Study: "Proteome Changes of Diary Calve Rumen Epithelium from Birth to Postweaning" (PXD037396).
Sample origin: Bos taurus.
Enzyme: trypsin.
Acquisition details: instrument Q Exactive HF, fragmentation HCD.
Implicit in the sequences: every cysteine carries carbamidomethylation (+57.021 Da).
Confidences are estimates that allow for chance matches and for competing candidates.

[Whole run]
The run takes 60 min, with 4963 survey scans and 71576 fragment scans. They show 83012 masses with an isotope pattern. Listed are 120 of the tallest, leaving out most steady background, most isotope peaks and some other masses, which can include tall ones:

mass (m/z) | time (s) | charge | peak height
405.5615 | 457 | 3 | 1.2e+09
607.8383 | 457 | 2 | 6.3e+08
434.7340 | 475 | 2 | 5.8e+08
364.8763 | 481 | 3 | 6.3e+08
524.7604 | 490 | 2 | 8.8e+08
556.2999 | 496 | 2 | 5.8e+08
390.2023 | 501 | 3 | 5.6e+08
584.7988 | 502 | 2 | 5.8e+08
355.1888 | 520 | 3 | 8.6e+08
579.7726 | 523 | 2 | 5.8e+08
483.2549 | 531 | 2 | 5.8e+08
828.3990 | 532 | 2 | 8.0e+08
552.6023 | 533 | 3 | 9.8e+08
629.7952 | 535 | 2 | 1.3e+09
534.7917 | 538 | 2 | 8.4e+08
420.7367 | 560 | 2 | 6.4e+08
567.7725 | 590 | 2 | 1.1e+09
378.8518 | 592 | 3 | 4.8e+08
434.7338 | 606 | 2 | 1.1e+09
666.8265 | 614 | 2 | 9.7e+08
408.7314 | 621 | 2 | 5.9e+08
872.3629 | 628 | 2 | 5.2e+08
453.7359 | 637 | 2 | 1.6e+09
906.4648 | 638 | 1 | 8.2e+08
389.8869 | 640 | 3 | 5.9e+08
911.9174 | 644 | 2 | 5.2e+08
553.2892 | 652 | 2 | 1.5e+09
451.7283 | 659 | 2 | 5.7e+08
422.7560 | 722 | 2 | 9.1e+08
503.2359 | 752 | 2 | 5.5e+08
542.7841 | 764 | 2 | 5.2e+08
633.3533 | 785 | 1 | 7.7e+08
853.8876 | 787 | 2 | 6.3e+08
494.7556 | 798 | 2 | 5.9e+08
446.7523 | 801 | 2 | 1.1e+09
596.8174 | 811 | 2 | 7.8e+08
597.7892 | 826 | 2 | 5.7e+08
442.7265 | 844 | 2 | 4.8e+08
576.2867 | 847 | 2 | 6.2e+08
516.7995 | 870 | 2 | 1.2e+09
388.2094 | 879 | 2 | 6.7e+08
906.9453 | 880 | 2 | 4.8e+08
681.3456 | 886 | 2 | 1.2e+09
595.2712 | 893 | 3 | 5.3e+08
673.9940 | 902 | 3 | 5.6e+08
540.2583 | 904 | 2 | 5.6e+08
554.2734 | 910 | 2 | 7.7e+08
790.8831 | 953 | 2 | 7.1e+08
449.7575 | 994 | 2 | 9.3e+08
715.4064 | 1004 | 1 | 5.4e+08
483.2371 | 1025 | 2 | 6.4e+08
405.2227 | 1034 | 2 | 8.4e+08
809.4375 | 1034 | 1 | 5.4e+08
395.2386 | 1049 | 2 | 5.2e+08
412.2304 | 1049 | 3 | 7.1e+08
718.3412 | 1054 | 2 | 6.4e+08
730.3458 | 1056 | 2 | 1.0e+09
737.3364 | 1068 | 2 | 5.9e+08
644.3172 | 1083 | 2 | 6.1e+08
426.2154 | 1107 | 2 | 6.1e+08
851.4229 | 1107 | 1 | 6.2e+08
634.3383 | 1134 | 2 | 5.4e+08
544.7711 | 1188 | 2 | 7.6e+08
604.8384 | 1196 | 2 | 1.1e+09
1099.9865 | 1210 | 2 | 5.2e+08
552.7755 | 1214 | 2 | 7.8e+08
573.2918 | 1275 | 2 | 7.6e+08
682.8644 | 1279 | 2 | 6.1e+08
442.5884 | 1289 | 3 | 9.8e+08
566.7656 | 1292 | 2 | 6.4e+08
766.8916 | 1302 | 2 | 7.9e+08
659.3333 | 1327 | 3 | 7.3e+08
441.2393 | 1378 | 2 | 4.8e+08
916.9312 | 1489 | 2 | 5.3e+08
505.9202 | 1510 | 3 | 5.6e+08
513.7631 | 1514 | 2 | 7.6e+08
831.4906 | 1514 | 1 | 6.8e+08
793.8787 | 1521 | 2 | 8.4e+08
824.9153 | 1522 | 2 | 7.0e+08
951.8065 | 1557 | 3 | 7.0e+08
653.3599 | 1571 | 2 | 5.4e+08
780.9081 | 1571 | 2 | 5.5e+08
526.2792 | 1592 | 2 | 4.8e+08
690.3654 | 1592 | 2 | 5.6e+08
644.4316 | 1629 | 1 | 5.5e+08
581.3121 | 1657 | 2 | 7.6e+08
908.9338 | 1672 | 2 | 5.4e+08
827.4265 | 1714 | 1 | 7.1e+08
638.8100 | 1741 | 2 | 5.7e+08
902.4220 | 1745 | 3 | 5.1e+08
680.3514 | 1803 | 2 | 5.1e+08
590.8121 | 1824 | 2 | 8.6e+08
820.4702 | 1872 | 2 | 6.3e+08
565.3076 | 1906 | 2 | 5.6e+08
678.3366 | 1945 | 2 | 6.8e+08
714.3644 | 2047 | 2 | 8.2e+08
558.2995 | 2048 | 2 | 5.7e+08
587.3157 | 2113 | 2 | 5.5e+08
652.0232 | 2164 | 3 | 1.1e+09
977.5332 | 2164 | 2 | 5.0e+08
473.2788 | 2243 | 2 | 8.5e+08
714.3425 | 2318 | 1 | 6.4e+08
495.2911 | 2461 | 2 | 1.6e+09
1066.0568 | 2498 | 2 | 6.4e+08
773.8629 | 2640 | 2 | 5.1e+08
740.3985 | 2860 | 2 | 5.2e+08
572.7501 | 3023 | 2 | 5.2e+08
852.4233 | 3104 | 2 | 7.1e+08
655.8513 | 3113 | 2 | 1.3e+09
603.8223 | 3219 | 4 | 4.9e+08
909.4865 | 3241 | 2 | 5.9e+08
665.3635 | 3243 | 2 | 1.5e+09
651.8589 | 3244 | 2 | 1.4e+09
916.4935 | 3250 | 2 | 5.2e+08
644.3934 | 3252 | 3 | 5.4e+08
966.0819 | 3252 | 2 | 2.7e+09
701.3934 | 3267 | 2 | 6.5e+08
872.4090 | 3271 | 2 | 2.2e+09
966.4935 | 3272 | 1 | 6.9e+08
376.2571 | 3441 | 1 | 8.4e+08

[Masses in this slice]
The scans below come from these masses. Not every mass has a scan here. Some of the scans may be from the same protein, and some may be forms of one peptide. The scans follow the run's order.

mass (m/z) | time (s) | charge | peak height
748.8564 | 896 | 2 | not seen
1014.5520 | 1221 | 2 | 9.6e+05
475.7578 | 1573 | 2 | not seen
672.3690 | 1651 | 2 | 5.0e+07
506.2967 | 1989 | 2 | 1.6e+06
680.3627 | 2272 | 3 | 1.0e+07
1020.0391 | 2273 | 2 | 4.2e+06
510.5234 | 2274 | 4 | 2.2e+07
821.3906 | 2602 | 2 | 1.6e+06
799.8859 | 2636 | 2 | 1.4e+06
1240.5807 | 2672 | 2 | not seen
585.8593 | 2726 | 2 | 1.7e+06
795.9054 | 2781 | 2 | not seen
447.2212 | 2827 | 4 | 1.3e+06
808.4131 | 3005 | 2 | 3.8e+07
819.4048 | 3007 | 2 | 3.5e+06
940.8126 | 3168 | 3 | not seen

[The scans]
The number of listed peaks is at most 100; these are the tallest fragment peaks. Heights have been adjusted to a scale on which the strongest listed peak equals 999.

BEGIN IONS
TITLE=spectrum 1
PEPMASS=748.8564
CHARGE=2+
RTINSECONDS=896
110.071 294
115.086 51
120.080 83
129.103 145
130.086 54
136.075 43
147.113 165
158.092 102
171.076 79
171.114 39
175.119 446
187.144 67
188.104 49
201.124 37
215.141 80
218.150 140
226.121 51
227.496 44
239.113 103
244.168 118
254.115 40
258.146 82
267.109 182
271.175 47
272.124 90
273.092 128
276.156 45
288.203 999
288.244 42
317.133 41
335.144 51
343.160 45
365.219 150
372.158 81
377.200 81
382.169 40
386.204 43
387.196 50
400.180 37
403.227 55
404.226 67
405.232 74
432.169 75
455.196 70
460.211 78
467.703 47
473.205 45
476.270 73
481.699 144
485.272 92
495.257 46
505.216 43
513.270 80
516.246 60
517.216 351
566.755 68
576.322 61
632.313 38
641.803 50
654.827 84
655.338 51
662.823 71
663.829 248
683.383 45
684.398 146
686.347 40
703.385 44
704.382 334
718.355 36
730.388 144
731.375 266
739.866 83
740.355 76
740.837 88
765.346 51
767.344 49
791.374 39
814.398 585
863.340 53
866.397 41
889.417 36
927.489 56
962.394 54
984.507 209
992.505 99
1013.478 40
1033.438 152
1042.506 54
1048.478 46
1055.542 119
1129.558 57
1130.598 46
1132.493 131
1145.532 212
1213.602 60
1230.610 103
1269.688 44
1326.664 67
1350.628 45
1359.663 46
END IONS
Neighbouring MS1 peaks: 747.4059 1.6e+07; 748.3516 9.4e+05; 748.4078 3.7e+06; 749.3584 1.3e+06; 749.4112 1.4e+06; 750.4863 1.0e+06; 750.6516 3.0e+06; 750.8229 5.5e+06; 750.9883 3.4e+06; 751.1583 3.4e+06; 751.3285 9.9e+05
Sequence: HETHGGEDVAVFAK - 99%
Source protein: Alkaline phosphatase, tissue-nonspecific isozyme (ALPL, P09487)
Peaks accounted for:
147.11,y(1)+
218.15,y(2)+
365.22,y(3)+
992.51,y(10)+
1129.56,y(11)+
1230.61,y(12)+
1359.66,y(13)+
267.11,b(2)+
505.22,b(4)+
863.34,b(8)+
432.17,b(8)++
962.39,b(9)+
481.70,b(9)++
1033.44,b(10)+
517.22,b(10)++
1132.49,b(11)+
566.76,b(11)++
1350.63,b(13)+
129.10,y(1)-H2O+
130.09,y(1)-NH3+
201.12,y(2)-NH3+
1213.60,y(12)-NH3+
239.11,a(2)+
739.87,p-H2O++
740.36,p-NH3++
110.07,immonium H
120.08,immonium F

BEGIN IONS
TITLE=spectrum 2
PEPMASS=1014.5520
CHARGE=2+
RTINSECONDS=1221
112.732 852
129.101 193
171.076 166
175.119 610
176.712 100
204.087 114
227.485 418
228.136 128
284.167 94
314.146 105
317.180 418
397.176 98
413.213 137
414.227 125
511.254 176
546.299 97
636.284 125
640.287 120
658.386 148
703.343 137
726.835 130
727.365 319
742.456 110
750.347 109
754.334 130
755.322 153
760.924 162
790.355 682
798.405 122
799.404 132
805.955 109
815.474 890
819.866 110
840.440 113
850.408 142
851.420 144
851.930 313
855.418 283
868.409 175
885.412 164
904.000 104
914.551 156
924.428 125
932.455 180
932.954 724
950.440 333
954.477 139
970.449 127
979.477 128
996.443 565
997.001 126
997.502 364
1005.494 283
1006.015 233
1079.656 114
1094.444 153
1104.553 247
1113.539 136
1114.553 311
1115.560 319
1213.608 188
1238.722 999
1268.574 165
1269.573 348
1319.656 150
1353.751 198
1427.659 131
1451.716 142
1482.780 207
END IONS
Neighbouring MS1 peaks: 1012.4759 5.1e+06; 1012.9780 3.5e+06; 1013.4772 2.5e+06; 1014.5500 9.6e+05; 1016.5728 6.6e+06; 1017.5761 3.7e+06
Sequence: ATSGTKEDPNLVPSITNKR - 90%
Source protein: Cytochrome c oxidase subunit 5B, mitochondrial (COX5B, P00428)
Peaks accounted for:
175.12,y(1)+
815.47,y(7)+
914.55,y(8)+
1238.72,y(11)+
1353.75,y(12)+
1482.78,y(13)+
805.96,y(14)++
546.30,b(6)+
790.36,b(8)+
1114.55,b(11)+
1213.61,b(12)+
1006.02,p-NH3++
1115.56,b(11)+ isotope

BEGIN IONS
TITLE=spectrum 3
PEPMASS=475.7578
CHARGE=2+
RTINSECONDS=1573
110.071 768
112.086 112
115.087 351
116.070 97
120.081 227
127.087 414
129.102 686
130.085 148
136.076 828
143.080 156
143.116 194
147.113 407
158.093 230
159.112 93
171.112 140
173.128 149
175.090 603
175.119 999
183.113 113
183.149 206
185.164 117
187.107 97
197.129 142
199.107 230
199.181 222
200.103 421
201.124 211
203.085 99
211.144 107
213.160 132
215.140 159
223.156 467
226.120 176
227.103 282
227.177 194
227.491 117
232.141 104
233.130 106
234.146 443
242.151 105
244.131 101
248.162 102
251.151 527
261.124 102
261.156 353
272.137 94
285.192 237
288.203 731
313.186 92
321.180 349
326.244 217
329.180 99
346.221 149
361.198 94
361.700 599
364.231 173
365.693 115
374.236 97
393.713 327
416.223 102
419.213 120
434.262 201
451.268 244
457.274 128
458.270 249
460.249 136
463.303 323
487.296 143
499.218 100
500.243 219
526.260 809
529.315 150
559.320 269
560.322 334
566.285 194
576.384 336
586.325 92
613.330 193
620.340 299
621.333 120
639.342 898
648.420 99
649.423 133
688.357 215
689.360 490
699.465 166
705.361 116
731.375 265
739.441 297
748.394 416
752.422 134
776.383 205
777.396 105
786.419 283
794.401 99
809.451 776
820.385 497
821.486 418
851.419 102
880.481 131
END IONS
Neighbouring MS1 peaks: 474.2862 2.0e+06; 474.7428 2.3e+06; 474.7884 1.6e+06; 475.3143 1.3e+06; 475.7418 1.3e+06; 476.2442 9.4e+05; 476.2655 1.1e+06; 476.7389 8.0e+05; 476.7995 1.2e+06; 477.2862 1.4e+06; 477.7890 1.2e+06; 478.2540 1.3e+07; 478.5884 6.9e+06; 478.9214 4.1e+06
Sequence: DLRDYIR - 90%; alternatively LDRDYIR - 5%
Source protein: Voltage-gated inwardly rectifying potassium channel KCNH3 (KCNH3, E1B760)
Peaks accounted for, taking the likeliest candidate:
175.12,y(1)+
288.20,y(2)+
451.27,y(3)+
566.29,y(4)+
361.70,y(5)++
500.24,b(4)+
776.38,b(6)+
158.09,y(1)-NH3+
705.36,y(5)-NH3+
201.12,a(2)+
748.39,a(6)+
112.09,immonium R-NH3
136.08,immonium Y
Likely interfering peptide: HLIVLINK/2 at m/z 475.31, with y(1)+ 147.11, b(2)+ 251.15, y(2)+ 261.16, b(3)+ 364.23, y(3)+ 374.24, b(4)+ 463.30, b(5)+ 576.38

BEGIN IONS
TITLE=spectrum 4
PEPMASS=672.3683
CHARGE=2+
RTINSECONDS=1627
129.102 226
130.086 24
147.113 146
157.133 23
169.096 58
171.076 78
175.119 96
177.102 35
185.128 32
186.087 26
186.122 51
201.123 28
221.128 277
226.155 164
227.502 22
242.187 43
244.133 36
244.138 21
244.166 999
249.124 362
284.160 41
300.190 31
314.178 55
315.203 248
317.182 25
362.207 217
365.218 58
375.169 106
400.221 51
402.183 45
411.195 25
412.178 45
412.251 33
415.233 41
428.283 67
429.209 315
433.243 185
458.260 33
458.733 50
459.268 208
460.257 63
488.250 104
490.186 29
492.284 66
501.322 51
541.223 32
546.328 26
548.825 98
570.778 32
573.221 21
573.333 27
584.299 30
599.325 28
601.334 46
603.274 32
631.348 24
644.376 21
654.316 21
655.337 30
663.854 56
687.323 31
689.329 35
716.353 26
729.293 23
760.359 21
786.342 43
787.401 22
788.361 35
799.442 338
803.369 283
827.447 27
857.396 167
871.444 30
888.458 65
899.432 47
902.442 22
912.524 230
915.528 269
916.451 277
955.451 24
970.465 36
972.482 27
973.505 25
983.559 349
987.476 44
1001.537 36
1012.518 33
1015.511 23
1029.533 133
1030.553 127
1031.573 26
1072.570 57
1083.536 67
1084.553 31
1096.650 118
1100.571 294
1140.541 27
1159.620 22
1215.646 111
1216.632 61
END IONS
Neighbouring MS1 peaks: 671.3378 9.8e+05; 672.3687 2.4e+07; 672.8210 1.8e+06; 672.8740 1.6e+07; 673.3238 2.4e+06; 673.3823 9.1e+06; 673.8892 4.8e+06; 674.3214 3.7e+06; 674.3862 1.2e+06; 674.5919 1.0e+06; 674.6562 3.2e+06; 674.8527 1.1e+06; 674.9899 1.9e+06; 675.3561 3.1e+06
Sequence: KGQDPYNILAPK - 99%
Source protein: Cytochrome c oxidase subunit 5B, mitochondrial (COX5B, P00428)
Peaks accounted for:
147.11,y(1)+
244.17,y(2)+
315.20,y(3)+
428.28,y(4)+
915.53,y(8)+
458.26,y(8)++
1030.55,y(9)+
1215.65,y(11)+
186.12,b(2)+
314.18,b(3)+
429.21,b(4)+
689.33,b(6)+
803.37,b(7)+
402.18,b(7)++
916.45,b(8)+
458.73,b(8)++
1029.53,b(9)+
1100.57,b(10)+
599.33,b(11)++
129.10,y(1)-H2O+
130.09,y(1)-NH3+
226.16,y(2)-H2O+
169.10,b(2)-NH3+
411.20,b(4)-H2O+
412.18,b(4)-NH3+
786.34,b(7)-NH3+
899.43,b(8)-NH3+
1012.52,b(9)-NH3+
1083.54,b(10)-NH3+
888.46,a(8)+
1001.54,a(9)+
1072.57,a(10)+
663.85,p-NH3++
157.13,int(LA-CO)
185.13,int(LA)
186.09,int(GQ)
375.17,int(PYN)
412.25,int(NILA)
488.25,int(PYNI)
601.33,int(PYNIL)

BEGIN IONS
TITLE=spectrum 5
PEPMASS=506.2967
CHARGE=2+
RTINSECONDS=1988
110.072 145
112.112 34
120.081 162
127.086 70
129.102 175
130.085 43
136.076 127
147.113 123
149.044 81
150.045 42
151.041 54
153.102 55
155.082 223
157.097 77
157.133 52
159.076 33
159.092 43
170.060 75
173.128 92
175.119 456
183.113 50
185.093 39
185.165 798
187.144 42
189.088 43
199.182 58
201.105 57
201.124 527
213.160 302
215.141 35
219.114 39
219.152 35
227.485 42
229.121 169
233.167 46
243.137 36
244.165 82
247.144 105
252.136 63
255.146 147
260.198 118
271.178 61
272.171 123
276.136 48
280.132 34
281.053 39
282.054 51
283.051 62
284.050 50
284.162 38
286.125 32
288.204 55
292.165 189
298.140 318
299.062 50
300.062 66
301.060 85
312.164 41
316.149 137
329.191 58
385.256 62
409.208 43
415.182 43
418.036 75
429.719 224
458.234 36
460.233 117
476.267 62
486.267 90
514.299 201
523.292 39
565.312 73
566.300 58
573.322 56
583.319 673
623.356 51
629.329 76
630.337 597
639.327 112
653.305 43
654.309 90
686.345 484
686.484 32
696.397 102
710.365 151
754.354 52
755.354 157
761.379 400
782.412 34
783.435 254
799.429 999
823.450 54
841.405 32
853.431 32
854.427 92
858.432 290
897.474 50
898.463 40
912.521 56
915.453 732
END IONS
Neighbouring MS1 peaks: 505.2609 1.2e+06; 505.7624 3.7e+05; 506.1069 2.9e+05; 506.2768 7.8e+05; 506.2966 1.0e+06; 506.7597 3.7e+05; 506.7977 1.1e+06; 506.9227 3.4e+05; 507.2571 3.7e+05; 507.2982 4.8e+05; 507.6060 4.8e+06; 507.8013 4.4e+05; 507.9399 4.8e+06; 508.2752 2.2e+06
Sequence: VILGDELPR - 99%
Source protein: Proteasome subunit beta type-9 (PSMB9, Q3SZC2)
Peaks accounted for:
175.12,y(1)+
272.17,y(2)+
385.26,y(3)+
514.30,y(4)+
629.33,y(5)+
686.35,y(6)+
799.43,y(7)+
912.52,y(8)+
213.16,b(2)+
255.15,y(2)-NH3+
782.41,y(7)-NH3+
185.17,a(2)+
415.18,int(LGDE)

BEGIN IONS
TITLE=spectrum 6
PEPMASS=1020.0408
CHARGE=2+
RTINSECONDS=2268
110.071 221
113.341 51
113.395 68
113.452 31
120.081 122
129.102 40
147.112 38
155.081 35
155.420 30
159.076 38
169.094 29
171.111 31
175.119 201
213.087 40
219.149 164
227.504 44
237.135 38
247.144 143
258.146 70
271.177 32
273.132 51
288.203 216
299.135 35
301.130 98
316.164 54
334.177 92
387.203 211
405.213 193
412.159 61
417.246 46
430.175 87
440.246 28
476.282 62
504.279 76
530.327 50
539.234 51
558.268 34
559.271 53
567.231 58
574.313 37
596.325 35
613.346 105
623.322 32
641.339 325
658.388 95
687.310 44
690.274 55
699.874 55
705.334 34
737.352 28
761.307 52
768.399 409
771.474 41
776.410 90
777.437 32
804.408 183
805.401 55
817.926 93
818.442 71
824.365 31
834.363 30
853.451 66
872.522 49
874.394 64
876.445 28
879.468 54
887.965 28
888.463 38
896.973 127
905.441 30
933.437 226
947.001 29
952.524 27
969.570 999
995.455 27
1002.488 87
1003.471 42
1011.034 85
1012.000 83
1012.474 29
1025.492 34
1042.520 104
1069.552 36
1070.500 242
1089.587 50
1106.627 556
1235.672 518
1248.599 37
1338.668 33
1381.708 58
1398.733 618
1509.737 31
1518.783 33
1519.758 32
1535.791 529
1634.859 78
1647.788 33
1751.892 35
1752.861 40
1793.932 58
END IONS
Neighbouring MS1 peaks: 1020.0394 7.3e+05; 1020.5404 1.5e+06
Sequence: FVSAVHYEHPTIQIELR - 99%
Source protein: Tumor-associated calcium signal transducer 2 (TACSTD2, F1MSN2)
Peaks accounted for:
175.12,y(1)+
288.20,y(2)+
417.25,y(3)+
530.33,y(4)+
658.39,y(5)+
771.47,y(6)+
872.52,y(7)+
969.57,y(8)+
1106.63,y(9)+
1235.67,y(10)+
1398.73,y(11)+
699.87,y(11)++
1535.79,y(12)+
768.40,y(12)++
1634.86,y(13)+
817.93,y(13)++
853.45,y(14)++
896.97,y(15)++
247.14,b(2)+
334.18,b(3)+
405.21,b(4)+
504.28,b(5)+
641.34,b(6)+
804.41,b(7)+
933.44,b(8)+
1070.50,b(9)+
1381.71,b(12)+
1509.74,b(13)+
1751.89,b(15)+
876.45,b(15)++
271.18,y(2)-NH3+
476.28,y(8)-H2O++
1089.59,y(9)-NH3+
1518.78,y(12)-NH3+
887.97,y(15)-H2O++
888.46,y(15)-NH3++
316.16,b(3)-H2O+
387.20,b(4)-H2O+
623.32,b(6)-H2O+
219.15,a(2)+
613.35,a(6)+
776.41,a(7)+
1011.03,p-H2O++
159.08,int(SA)
171.11,int(AV)
237.14,int(VH)
258.15,int(VSA)
273.13,int(HY-CO)
301.13,int(HY)
412.16,int(HYE-H2O)
430.18,int(HYE)
440.25,int(PTIQ)
567.23,int(HYEH)
110.07,immonium H
120.08,immonium F

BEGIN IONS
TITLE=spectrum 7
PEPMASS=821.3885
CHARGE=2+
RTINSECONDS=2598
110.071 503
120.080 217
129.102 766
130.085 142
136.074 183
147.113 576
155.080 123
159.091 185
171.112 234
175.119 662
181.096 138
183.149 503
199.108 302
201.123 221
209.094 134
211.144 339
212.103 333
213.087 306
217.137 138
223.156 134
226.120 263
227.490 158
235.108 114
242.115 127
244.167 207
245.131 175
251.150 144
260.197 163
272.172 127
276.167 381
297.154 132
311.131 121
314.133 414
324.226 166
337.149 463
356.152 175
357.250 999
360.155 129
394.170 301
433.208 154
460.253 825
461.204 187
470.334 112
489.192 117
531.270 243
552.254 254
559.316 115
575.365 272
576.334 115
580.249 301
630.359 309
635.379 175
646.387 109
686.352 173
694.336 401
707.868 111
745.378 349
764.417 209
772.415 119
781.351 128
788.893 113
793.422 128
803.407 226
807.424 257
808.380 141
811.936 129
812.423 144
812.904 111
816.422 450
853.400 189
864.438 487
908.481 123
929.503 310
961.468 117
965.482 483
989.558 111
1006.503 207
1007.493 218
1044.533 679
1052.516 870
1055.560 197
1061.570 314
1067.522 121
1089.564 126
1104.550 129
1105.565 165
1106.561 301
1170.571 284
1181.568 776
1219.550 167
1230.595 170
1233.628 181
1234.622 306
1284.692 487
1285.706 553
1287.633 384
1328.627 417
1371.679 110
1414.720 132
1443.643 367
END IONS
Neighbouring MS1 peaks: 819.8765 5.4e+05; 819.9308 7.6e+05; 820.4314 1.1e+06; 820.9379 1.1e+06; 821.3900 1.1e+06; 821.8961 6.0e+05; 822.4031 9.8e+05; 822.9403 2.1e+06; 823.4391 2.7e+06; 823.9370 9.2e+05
Sequence: TPDFESTGLYGAMPR - 90%
Source protein: Glycine amidinotransferase, mitochondrial (GATM, Q2HJ74)
Peaks accounted for:
175.12,y(1)+
272.17,y(2)+
531.27,y(5)+
694.34,y(6)+
807.42,y(7)+
864.44,y(8)+
965.48,y(9)+
1052.52,y(10)+
1181.57,y(11)+
1328.63,y(12)+
1443.64,y(13)+
199.11,b(2)+
314.13,b(3)+
461.20,b(4)+
181.10,b(2)-H2O+
171.11,a(2)+
433.21,a(4)+
360.16,int(PDF)
120.08,immonium F
136.07,immonium Y

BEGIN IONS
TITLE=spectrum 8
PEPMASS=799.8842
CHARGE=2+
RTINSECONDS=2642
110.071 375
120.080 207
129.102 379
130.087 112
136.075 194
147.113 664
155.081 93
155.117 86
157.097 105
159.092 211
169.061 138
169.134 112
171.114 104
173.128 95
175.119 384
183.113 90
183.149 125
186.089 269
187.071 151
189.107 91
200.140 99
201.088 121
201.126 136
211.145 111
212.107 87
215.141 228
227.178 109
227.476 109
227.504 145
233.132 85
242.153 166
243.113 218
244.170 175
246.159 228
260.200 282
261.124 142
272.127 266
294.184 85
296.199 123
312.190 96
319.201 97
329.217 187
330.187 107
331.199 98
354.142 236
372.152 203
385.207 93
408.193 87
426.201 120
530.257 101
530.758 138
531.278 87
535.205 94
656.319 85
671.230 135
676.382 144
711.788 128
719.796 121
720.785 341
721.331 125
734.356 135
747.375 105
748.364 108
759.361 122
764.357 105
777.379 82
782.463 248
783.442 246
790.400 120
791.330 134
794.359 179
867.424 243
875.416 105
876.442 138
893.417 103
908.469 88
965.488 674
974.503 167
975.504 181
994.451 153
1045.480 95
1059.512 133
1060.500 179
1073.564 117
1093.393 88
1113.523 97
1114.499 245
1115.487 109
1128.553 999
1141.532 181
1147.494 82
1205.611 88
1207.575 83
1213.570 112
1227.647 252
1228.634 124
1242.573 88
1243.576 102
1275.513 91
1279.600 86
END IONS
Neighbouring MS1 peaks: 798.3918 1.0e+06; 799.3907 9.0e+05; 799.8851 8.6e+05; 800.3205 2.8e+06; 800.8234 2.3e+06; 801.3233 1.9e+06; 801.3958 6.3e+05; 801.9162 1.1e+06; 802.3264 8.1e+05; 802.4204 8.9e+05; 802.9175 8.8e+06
Sequence: EGGQVYGTMSGMLIR - 99%
Source protein: Proteasome subunit beta type-9 (PSMB9, Q3SZC2)
Peaks accounted for:
175.12,y(1)+
676.38,y(6)+
908.47,y(8)+
965.49,y(9)+
1128.55,y(10)+
187.07,b(2)+
372.15,b(4)+
790.40,y(7)-NH3+
169.06,b(2)-H2O+
354.14,b(4)-H2O+
136.08,immonium Y

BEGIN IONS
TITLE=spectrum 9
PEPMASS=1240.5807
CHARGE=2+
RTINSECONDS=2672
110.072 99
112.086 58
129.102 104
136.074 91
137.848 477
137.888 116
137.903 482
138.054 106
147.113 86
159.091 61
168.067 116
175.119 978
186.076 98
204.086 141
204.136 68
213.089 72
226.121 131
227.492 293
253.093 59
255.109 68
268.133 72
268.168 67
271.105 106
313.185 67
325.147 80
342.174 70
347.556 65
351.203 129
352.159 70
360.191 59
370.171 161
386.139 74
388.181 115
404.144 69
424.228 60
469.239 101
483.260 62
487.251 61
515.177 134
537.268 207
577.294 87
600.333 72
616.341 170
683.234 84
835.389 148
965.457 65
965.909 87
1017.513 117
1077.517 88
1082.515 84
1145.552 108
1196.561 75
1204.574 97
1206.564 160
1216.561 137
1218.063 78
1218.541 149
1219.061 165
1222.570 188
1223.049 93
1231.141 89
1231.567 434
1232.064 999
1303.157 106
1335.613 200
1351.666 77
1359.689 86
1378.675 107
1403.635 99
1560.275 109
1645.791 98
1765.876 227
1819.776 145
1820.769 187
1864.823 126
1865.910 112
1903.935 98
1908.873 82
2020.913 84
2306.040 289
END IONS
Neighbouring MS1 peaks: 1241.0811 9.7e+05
Sequence: IAQLEEELEEEQGNTELVNDR, carrying a sodium ion in place of a proton (+21.982 Da) at an undetermined site - 40%
Source protein: Myosin-9 (MYH9, F1MQ37), if the peptide is right
Peaks accounted for:
175.12,y(1)+
616.34,y(5)+
1017.51,y(9)+
1145.55,y(10)+
1403.64,y(12)+
1645.79,y(14)+
313.19,b(3)+
577.29,b(5)+
835.39,b(7)+
1077.52,b(9)+
1206.56,b(10)+
1335.61,b(11)+
1864.82,b(16)+
2306.04,b(20)+
1231.57,p-H2O++
1232.06,p-NH3++
112.09,immonium R-NH3

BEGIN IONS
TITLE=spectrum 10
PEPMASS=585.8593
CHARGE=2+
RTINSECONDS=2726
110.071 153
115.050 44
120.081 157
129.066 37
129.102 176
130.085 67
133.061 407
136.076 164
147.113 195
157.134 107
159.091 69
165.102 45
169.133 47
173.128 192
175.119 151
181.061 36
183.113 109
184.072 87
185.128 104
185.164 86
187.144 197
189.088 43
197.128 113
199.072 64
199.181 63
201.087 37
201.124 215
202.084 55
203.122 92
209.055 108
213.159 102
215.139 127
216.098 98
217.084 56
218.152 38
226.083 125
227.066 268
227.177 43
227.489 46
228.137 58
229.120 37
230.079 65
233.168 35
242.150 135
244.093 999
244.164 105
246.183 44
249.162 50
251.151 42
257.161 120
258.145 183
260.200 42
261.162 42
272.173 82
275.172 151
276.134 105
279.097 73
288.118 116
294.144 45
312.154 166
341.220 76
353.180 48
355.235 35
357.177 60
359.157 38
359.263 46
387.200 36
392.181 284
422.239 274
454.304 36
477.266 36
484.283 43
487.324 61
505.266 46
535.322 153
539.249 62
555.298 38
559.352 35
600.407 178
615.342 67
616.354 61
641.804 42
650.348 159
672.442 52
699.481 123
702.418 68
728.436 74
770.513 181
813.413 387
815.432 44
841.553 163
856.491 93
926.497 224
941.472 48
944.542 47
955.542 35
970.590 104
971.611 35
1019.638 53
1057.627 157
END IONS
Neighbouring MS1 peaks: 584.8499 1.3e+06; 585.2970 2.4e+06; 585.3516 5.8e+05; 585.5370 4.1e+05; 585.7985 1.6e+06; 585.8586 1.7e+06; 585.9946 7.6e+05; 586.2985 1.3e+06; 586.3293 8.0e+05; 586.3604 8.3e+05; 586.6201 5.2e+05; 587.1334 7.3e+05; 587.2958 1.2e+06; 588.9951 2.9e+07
Sequence: LSEAAVLQIVK - 99%
Source protein: Acid sphingomyelinase-like phosphodiesterase (SMPDL3B, A6QQN6)
Peaks accounted for:
147.11,y(1)+
246.18,y(2)+
359.26,y(3)+
487.32,y(4)+
600.41,y(5)+
699.48,y(6)+
770.51,y(7)+
841.55,y(8)+
970.59,y(9)+
1057.63,y(10)+
201.12,b(2)+
129.10,y(1)-H2O+
130.09,y(1)-NH3+
183.11,b(2)-H2O+
312.15,b(3)-H2O+
173.13,a(2)+
Likely interfering peptide: DQIYDIFQK/2 at m/z 585.30, with b(2)+ 244.09, y(2)+ 275.17, b(3)+ 357.18, y(3)+ 422.24, y(4)+ 535.32, y(5)+ 650.35, y(6)+ 813.41, y(7)+ 926.50

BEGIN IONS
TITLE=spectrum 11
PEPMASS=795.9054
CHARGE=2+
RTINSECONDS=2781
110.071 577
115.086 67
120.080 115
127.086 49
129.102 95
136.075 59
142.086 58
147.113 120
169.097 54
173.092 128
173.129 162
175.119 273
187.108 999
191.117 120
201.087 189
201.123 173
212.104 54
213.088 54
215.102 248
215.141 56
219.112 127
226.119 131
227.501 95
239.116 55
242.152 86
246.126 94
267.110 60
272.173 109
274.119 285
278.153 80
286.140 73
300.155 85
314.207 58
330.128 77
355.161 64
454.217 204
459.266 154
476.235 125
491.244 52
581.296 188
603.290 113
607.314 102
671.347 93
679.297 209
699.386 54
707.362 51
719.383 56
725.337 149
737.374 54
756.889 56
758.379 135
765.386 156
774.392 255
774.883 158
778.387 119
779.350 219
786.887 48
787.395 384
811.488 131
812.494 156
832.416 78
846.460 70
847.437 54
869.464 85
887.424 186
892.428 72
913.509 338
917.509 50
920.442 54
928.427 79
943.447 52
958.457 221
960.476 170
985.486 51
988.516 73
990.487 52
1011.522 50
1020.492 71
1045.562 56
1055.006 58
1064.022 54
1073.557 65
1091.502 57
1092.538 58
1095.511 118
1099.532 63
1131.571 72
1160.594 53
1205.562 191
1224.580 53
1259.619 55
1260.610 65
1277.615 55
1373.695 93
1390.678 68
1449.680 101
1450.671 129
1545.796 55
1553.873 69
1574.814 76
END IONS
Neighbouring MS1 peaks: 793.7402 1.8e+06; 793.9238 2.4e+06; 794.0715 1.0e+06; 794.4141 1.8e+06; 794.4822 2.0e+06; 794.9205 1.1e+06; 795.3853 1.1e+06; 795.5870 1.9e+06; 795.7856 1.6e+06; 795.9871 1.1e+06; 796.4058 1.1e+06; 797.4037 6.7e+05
Sequence: LSTEDQAFWLQPR - 90%
Source protein: Stabilin 1 (STAB1, A0AAA9S6P2)
Peaks accounted for:
175.12,y(1)+
272.17,y(2)+
699.39,y(5)+
846.46,y(6)+
917.51,y(7)+
1045.56,y(8)+
1160.59,y(9)+
1390.68,y(11)+
201.12,b(2)+
173.13,a(2)+
786.89,p-H2O++
787.40,p-NH3++
120.08,immonium F

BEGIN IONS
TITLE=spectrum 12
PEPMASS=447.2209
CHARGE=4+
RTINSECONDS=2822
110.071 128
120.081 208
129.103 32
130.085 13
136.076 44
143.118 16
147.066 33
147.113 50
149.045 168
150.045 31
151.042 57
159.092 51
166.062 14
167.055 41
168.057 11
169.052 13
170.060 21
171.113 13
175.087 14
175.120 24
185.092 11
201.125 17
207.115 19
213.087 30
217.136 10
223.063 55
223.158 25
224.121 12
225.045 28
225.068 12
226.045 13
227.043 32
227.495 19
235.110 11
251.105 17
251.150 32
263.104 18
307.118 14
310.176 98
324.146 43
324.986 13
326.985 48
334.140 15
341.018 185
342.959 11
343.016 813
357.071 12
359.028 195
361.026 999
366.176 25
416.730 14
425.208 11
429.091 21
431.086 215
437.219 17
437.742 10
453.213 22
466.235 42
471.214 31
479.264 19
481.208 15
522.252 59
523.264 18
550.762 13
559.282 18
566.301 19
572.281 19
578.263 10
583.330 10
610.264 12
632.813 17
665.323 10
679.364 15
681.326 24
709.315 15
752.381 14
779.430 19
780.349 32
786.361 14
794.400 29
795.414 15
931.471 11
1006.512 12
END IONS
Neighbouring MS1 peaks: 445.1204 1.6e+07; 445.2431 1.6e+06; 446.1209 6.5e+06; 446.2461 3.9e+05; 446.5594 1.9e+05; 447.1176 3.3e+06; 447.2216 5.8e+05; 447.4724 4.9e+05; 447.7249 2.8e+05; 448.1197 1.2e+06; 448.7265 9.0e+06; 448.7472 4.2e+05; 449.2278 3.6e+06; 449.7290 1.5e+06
Sequence: FWHISDLHLDPDYK - 90%
Source protein: Acid sphingomyelinase-like phosphodiesterase (SMPDL3B, A6QQN6)
Peaks accounted for:
147.11,y(1)+
310.18,y(2)+
425.21,y(3)+
522.25,y(4)+
471.21,b(3)+
786.36,b(6)+
632.81,b(10)++
681.33,b(11)++
129.10,y(1)-H2O+
130.09,y(1)-NH3+
566.30,b(9)-H2O++
110.07,immonium H
120.08,immonium F
136.08,immonium Y
159.09,immonium W

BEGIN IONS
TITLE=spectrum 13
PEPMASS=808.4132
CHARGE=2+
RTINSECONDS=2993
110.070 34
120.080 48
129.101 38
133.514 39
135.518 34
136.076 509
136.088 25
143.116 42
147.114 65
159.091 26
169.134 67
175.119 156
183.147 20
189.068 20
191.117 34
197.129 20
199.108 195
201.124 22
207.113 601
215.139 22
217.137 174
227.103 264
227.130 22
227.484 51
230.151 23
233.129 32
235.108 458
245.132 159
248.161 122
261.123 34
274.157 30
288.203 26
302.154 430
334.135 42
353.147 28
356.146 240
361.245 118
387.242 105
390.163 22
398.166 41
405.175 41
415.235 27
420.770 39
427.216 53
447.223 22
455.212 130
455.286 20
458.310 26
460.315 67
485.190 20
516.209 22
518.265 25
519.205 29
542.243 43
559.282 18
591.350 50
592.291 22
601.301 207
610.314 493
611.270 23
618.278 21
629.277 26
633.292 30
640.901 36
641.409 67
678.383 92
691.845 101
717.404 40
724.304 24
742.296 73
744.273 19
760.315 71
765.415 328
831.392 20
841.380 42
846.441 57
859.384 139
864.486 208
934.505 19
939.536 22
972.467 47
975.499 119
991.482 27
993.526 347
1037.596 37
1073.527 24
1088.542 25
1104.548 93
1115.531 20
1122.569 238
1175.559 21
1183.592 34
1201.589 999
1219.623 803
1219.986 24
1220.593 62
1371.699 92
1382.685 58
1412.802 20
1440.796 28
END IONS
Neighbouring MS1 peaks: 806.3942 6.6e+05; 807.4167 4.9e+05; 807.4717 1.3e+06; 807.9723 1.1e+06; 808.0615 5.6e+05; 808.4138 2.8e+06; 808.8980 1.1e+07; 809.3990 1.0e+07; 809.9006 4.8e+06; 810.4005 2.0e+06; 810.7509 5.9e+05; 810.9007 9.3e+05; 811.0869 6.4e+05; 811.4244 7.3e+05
Sequence: IMGIPEEEQMGLLR - 99%
Source protein: Myosin-9 (MYH9, F1MQ37)
Peaks accounted for:
175.12,y(1)+
288.20,y(2)+
458.31,y(4)+
717.40,y(6)+
846.44,y(7)+
975.50,y(8)+
1104.55,y(9)+
1201.59,y(10)+
601.30,y(10)++
1371.70,y(12)+
245.13,b(2)+
302.15,b(3)+
415.24,b(4)+
1183.59,y(10)-H2O+
592.29,y(10)-H2O++
217.14,a(2)+
274.16,a(3)+
387.24,a(4)+
356.15,int(PEE)
485.19,int(PEEE)
Likely interfering peptide: SFYPEEVSSMVLTK/2 at m/z 808.90, with y(1)+ 147.11, b(2)+ 235.11, y(2)+ 248.16, y(3)+ 361.25, y(4)+ 460.32, y(6)+ 678.38, y(7)+ 765.42, y(8)+ 864.49, y(9)+ 993.53, y(10)+ 1122.57, y(11)+ 1219.62, y(12)+ 1382.69

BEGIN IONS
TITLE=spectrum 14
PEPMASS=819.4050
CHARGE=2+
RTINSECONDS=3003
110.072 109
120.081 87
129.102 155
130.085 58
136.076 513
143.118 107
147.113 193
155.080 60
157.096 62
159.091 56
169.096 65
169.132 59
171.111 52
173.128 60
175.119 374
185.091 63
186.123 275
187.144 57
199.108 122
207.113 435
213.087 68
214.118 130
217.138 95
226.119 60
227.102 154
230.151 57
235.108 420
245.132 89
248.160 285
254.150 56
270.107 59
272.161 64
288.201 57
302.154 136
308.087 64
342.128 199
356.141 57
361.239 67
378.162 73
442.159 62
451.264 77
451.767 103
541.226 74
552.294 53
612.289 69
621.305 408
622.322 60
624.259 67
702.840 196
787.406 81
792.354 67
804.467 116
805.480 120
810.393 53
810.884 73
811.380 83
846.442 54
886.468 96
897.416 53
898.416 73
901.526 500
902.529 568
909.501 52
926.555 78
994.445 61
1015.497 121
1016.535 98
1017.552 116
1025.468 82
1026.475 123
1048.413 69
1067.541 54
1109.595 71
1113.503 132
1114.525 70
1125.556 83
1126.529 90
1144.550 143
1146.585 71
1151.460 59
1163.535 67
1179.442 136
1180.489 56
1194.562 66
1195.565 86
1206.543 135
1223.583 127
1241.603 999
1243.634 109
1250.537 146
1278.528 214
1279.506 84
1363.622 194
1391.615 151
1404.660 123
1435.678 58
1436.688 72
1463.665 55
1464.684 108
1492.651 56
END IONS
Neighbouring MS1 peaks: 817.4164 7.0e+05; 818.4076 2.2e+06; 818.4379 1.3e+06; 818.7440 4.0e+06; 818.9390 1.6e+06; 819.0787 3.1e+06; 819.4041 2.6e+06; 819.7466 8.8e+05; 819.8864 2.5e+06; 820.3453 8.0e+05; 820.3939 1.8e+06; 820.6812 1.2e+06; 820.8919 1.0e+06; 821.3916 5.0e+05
Sequence: IMGIPEEEQMGLLR, carrying a sodium ion in place of a proton (+21.982 Da) at an undetermined site - 40%
Source protein: Myosin-9 (MYH9, F1MQ37), if the peptide is right
Peaks accounted for:
175.12,y(1)+
288.20,y(2)+
846.44,y(7)+
1126.53,y(9)+
1223.58,y(10)+
612.29,y(10)++
245.13,b(2)+
302.15,b(3)+
792.35,b(7)+
1180.49,b(10)+
1463.67,b(13)+
1206.54,y(10)-NH3+
217.14,a(2)+
810.39,p-H2O++
810.88,p-NH3++
811.38,p-NH3++ isotope

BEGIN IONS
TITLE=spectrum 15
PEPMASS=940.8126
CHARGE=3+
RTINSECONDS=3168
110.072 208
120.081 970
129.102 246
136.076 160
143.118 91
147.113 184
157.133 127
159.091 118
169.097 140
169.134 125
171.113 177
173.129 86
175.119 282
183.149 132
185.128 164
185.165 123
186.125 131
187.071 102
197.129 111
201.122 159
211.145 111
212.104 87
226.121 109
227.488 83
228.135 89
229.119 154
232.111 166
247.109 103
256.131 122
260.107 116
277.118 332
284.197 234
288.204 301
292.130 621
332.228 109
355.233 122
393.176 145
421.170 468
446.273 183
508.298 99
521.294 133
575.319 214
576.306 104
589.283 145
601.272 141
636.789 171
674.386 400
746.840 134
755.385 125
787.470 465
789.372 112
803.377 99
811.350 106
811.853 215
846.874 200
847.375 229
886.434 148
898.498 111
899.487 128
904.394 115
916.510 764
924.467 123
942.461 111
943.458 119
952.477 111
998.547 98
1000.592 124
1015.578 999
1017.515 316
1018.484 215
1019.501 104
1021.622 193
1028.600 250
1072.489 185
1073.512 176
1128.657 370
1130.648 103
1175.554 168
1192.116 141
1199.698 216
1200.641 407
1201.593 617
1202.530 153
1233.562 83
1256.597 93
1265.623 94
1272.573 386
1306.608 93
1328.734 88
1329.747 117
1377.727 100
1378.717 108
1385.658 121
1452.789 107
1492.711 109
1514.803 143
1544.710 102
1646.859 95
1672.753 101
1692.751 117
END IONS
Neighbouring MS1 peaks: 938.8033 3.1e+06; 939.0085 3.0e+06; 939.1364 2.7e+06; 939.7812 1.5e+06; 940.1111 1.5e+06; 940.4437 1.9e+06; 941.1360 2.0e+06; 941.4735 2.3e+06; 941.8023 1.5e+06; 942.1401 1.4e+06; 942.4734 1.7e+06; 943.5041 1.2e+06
Sequence: SGFEPASLKEEMGEEAIVELVENGKK - 90%
Source protein: Myosin-9 (MYH9, F1MQ37)
Peaks accounted for:
147.11,y(1)+
332.23,y(3)+
446.27,y(4)+
575.32,y(5)+
674.39,y(6)+
787.47,y(7)+
916.51,y(8)+
1015.58,y(9)+
508.30,y(9)++
1128.66,y(10)+
1199.70,y(11)+
1328.73,y(12)+
1514.80,y(14)+
952.48,y(17)++
1200.64,y(22)++
292.13,b(3)+
421.17,b(4)+
789.37,b(8)+
1175.55,b(11)+
1306.61,b(12)+
746.84,b(14)++
811.35,b(15)++
1692.75,b(16)+
846.87,b(16)++
129.10,y(1)-H2O+
898.50,y(8)-H2O+
899.49,y(8)-NH3+
998.55,y(9)-NH3+
943.46,y(17)-H2O++
1192.12,y(22)-NH3++
393.18,a(4)+
157.13,int(AI-CO)
169.10,int(PA)
173.13,int(SL-CO)
185.13,int(AI)
186.13,int(GK)
187.07,int(GE)
201.12,int(SL)
229.12,int(VE)
256.13,int(PAS)
277.12,int(FE)
284.20,int(AIV)
120.08,immonium F
847.38,b(16)++ isotope
1329.75,y(12)+ isotope

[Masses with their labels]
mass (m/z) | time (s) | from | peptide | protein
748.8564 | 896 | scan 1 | HETHGGEDVAVFAK | ALPL
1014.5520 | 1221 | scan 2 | ATSGTKEDPNLVPSITNKR | COX5B
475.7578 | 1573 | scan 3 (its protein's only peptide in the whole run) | DLRDYIR | KCNH3 (rests on one peptide)
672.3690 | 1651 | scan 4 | KGQDPYNILAPK | COX5B
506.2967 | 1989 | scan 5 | VILGDELPR | PSMB9
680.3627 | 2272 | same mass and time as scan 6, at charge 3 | FVSAVHYEHPTIQIELR | TACSTD2
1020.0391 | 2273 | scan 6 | FVSAVHYEHPTIQIELR | TACSTD2
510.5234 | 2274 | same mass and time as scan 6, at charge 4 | FVSAVHYEHPTIQIELR | TACSTD2
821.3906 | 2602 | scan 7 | TPDFESTGLYGAMPR | GATM
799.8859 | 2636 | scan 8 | EGGQVYGTMSGMLIR | PSMB9
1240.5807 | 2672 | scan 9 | IAQLEEELEEEQGNTELVNDR and a sodium ion in place of a proton (+21.982 Da), position not fixed by the fragments (only a guess) | MYH9, if the peptide is right
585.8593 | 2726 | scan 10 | LSEAAVLQIVK | SMPDL3B
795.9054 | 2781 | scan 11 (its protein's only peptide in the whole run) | LSTEDQAFWLQPR | STAB1 (rests on one peptide)
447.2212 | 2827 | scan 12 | FWHISDLHLDPDYK | SMPDL3B
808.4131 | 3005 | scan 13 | IMGIPEEEQMGLLR | MYH9
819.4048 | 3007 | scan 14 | IMGIPEEEQMGLLR with a sodium ion in place of a proton (+21.982 Da) (unlocalised) (only a guess) | MYH9, if the peptide is right
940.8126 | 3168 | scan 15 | SGFEPASLKEEMGEEAIVELVENGKK | MYH9

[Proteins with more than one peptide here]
- Scans 2 and 4: 2 peptides of Cytochrome c oxidase subunit 5B, mitochondrial (COX5B, P00428). These scans cover residues 57-87 of its 129 residues.
- Scans 5 and 8: 2 peptides of Proteasome subunit beta type-9 (PSMB9, Q3SZC2). These scans cover residues 127-141 and 207-215 of its 219 residues.
- Scans 10 and 12: 2 peptides of Acid sphingomyelinase-like phosphodiesterase (SMPDL3B, A6QQN6). These scans cover residues 23-36 and 103-113 of its 456 residues.
- Scans 13 and 15: 2 peptides of Myosin-9 (MYH9, F1MQ37). These scans cover residues 39-64 and 328-341 of its 1965 residues. Scans 9 and 14 may belong here too.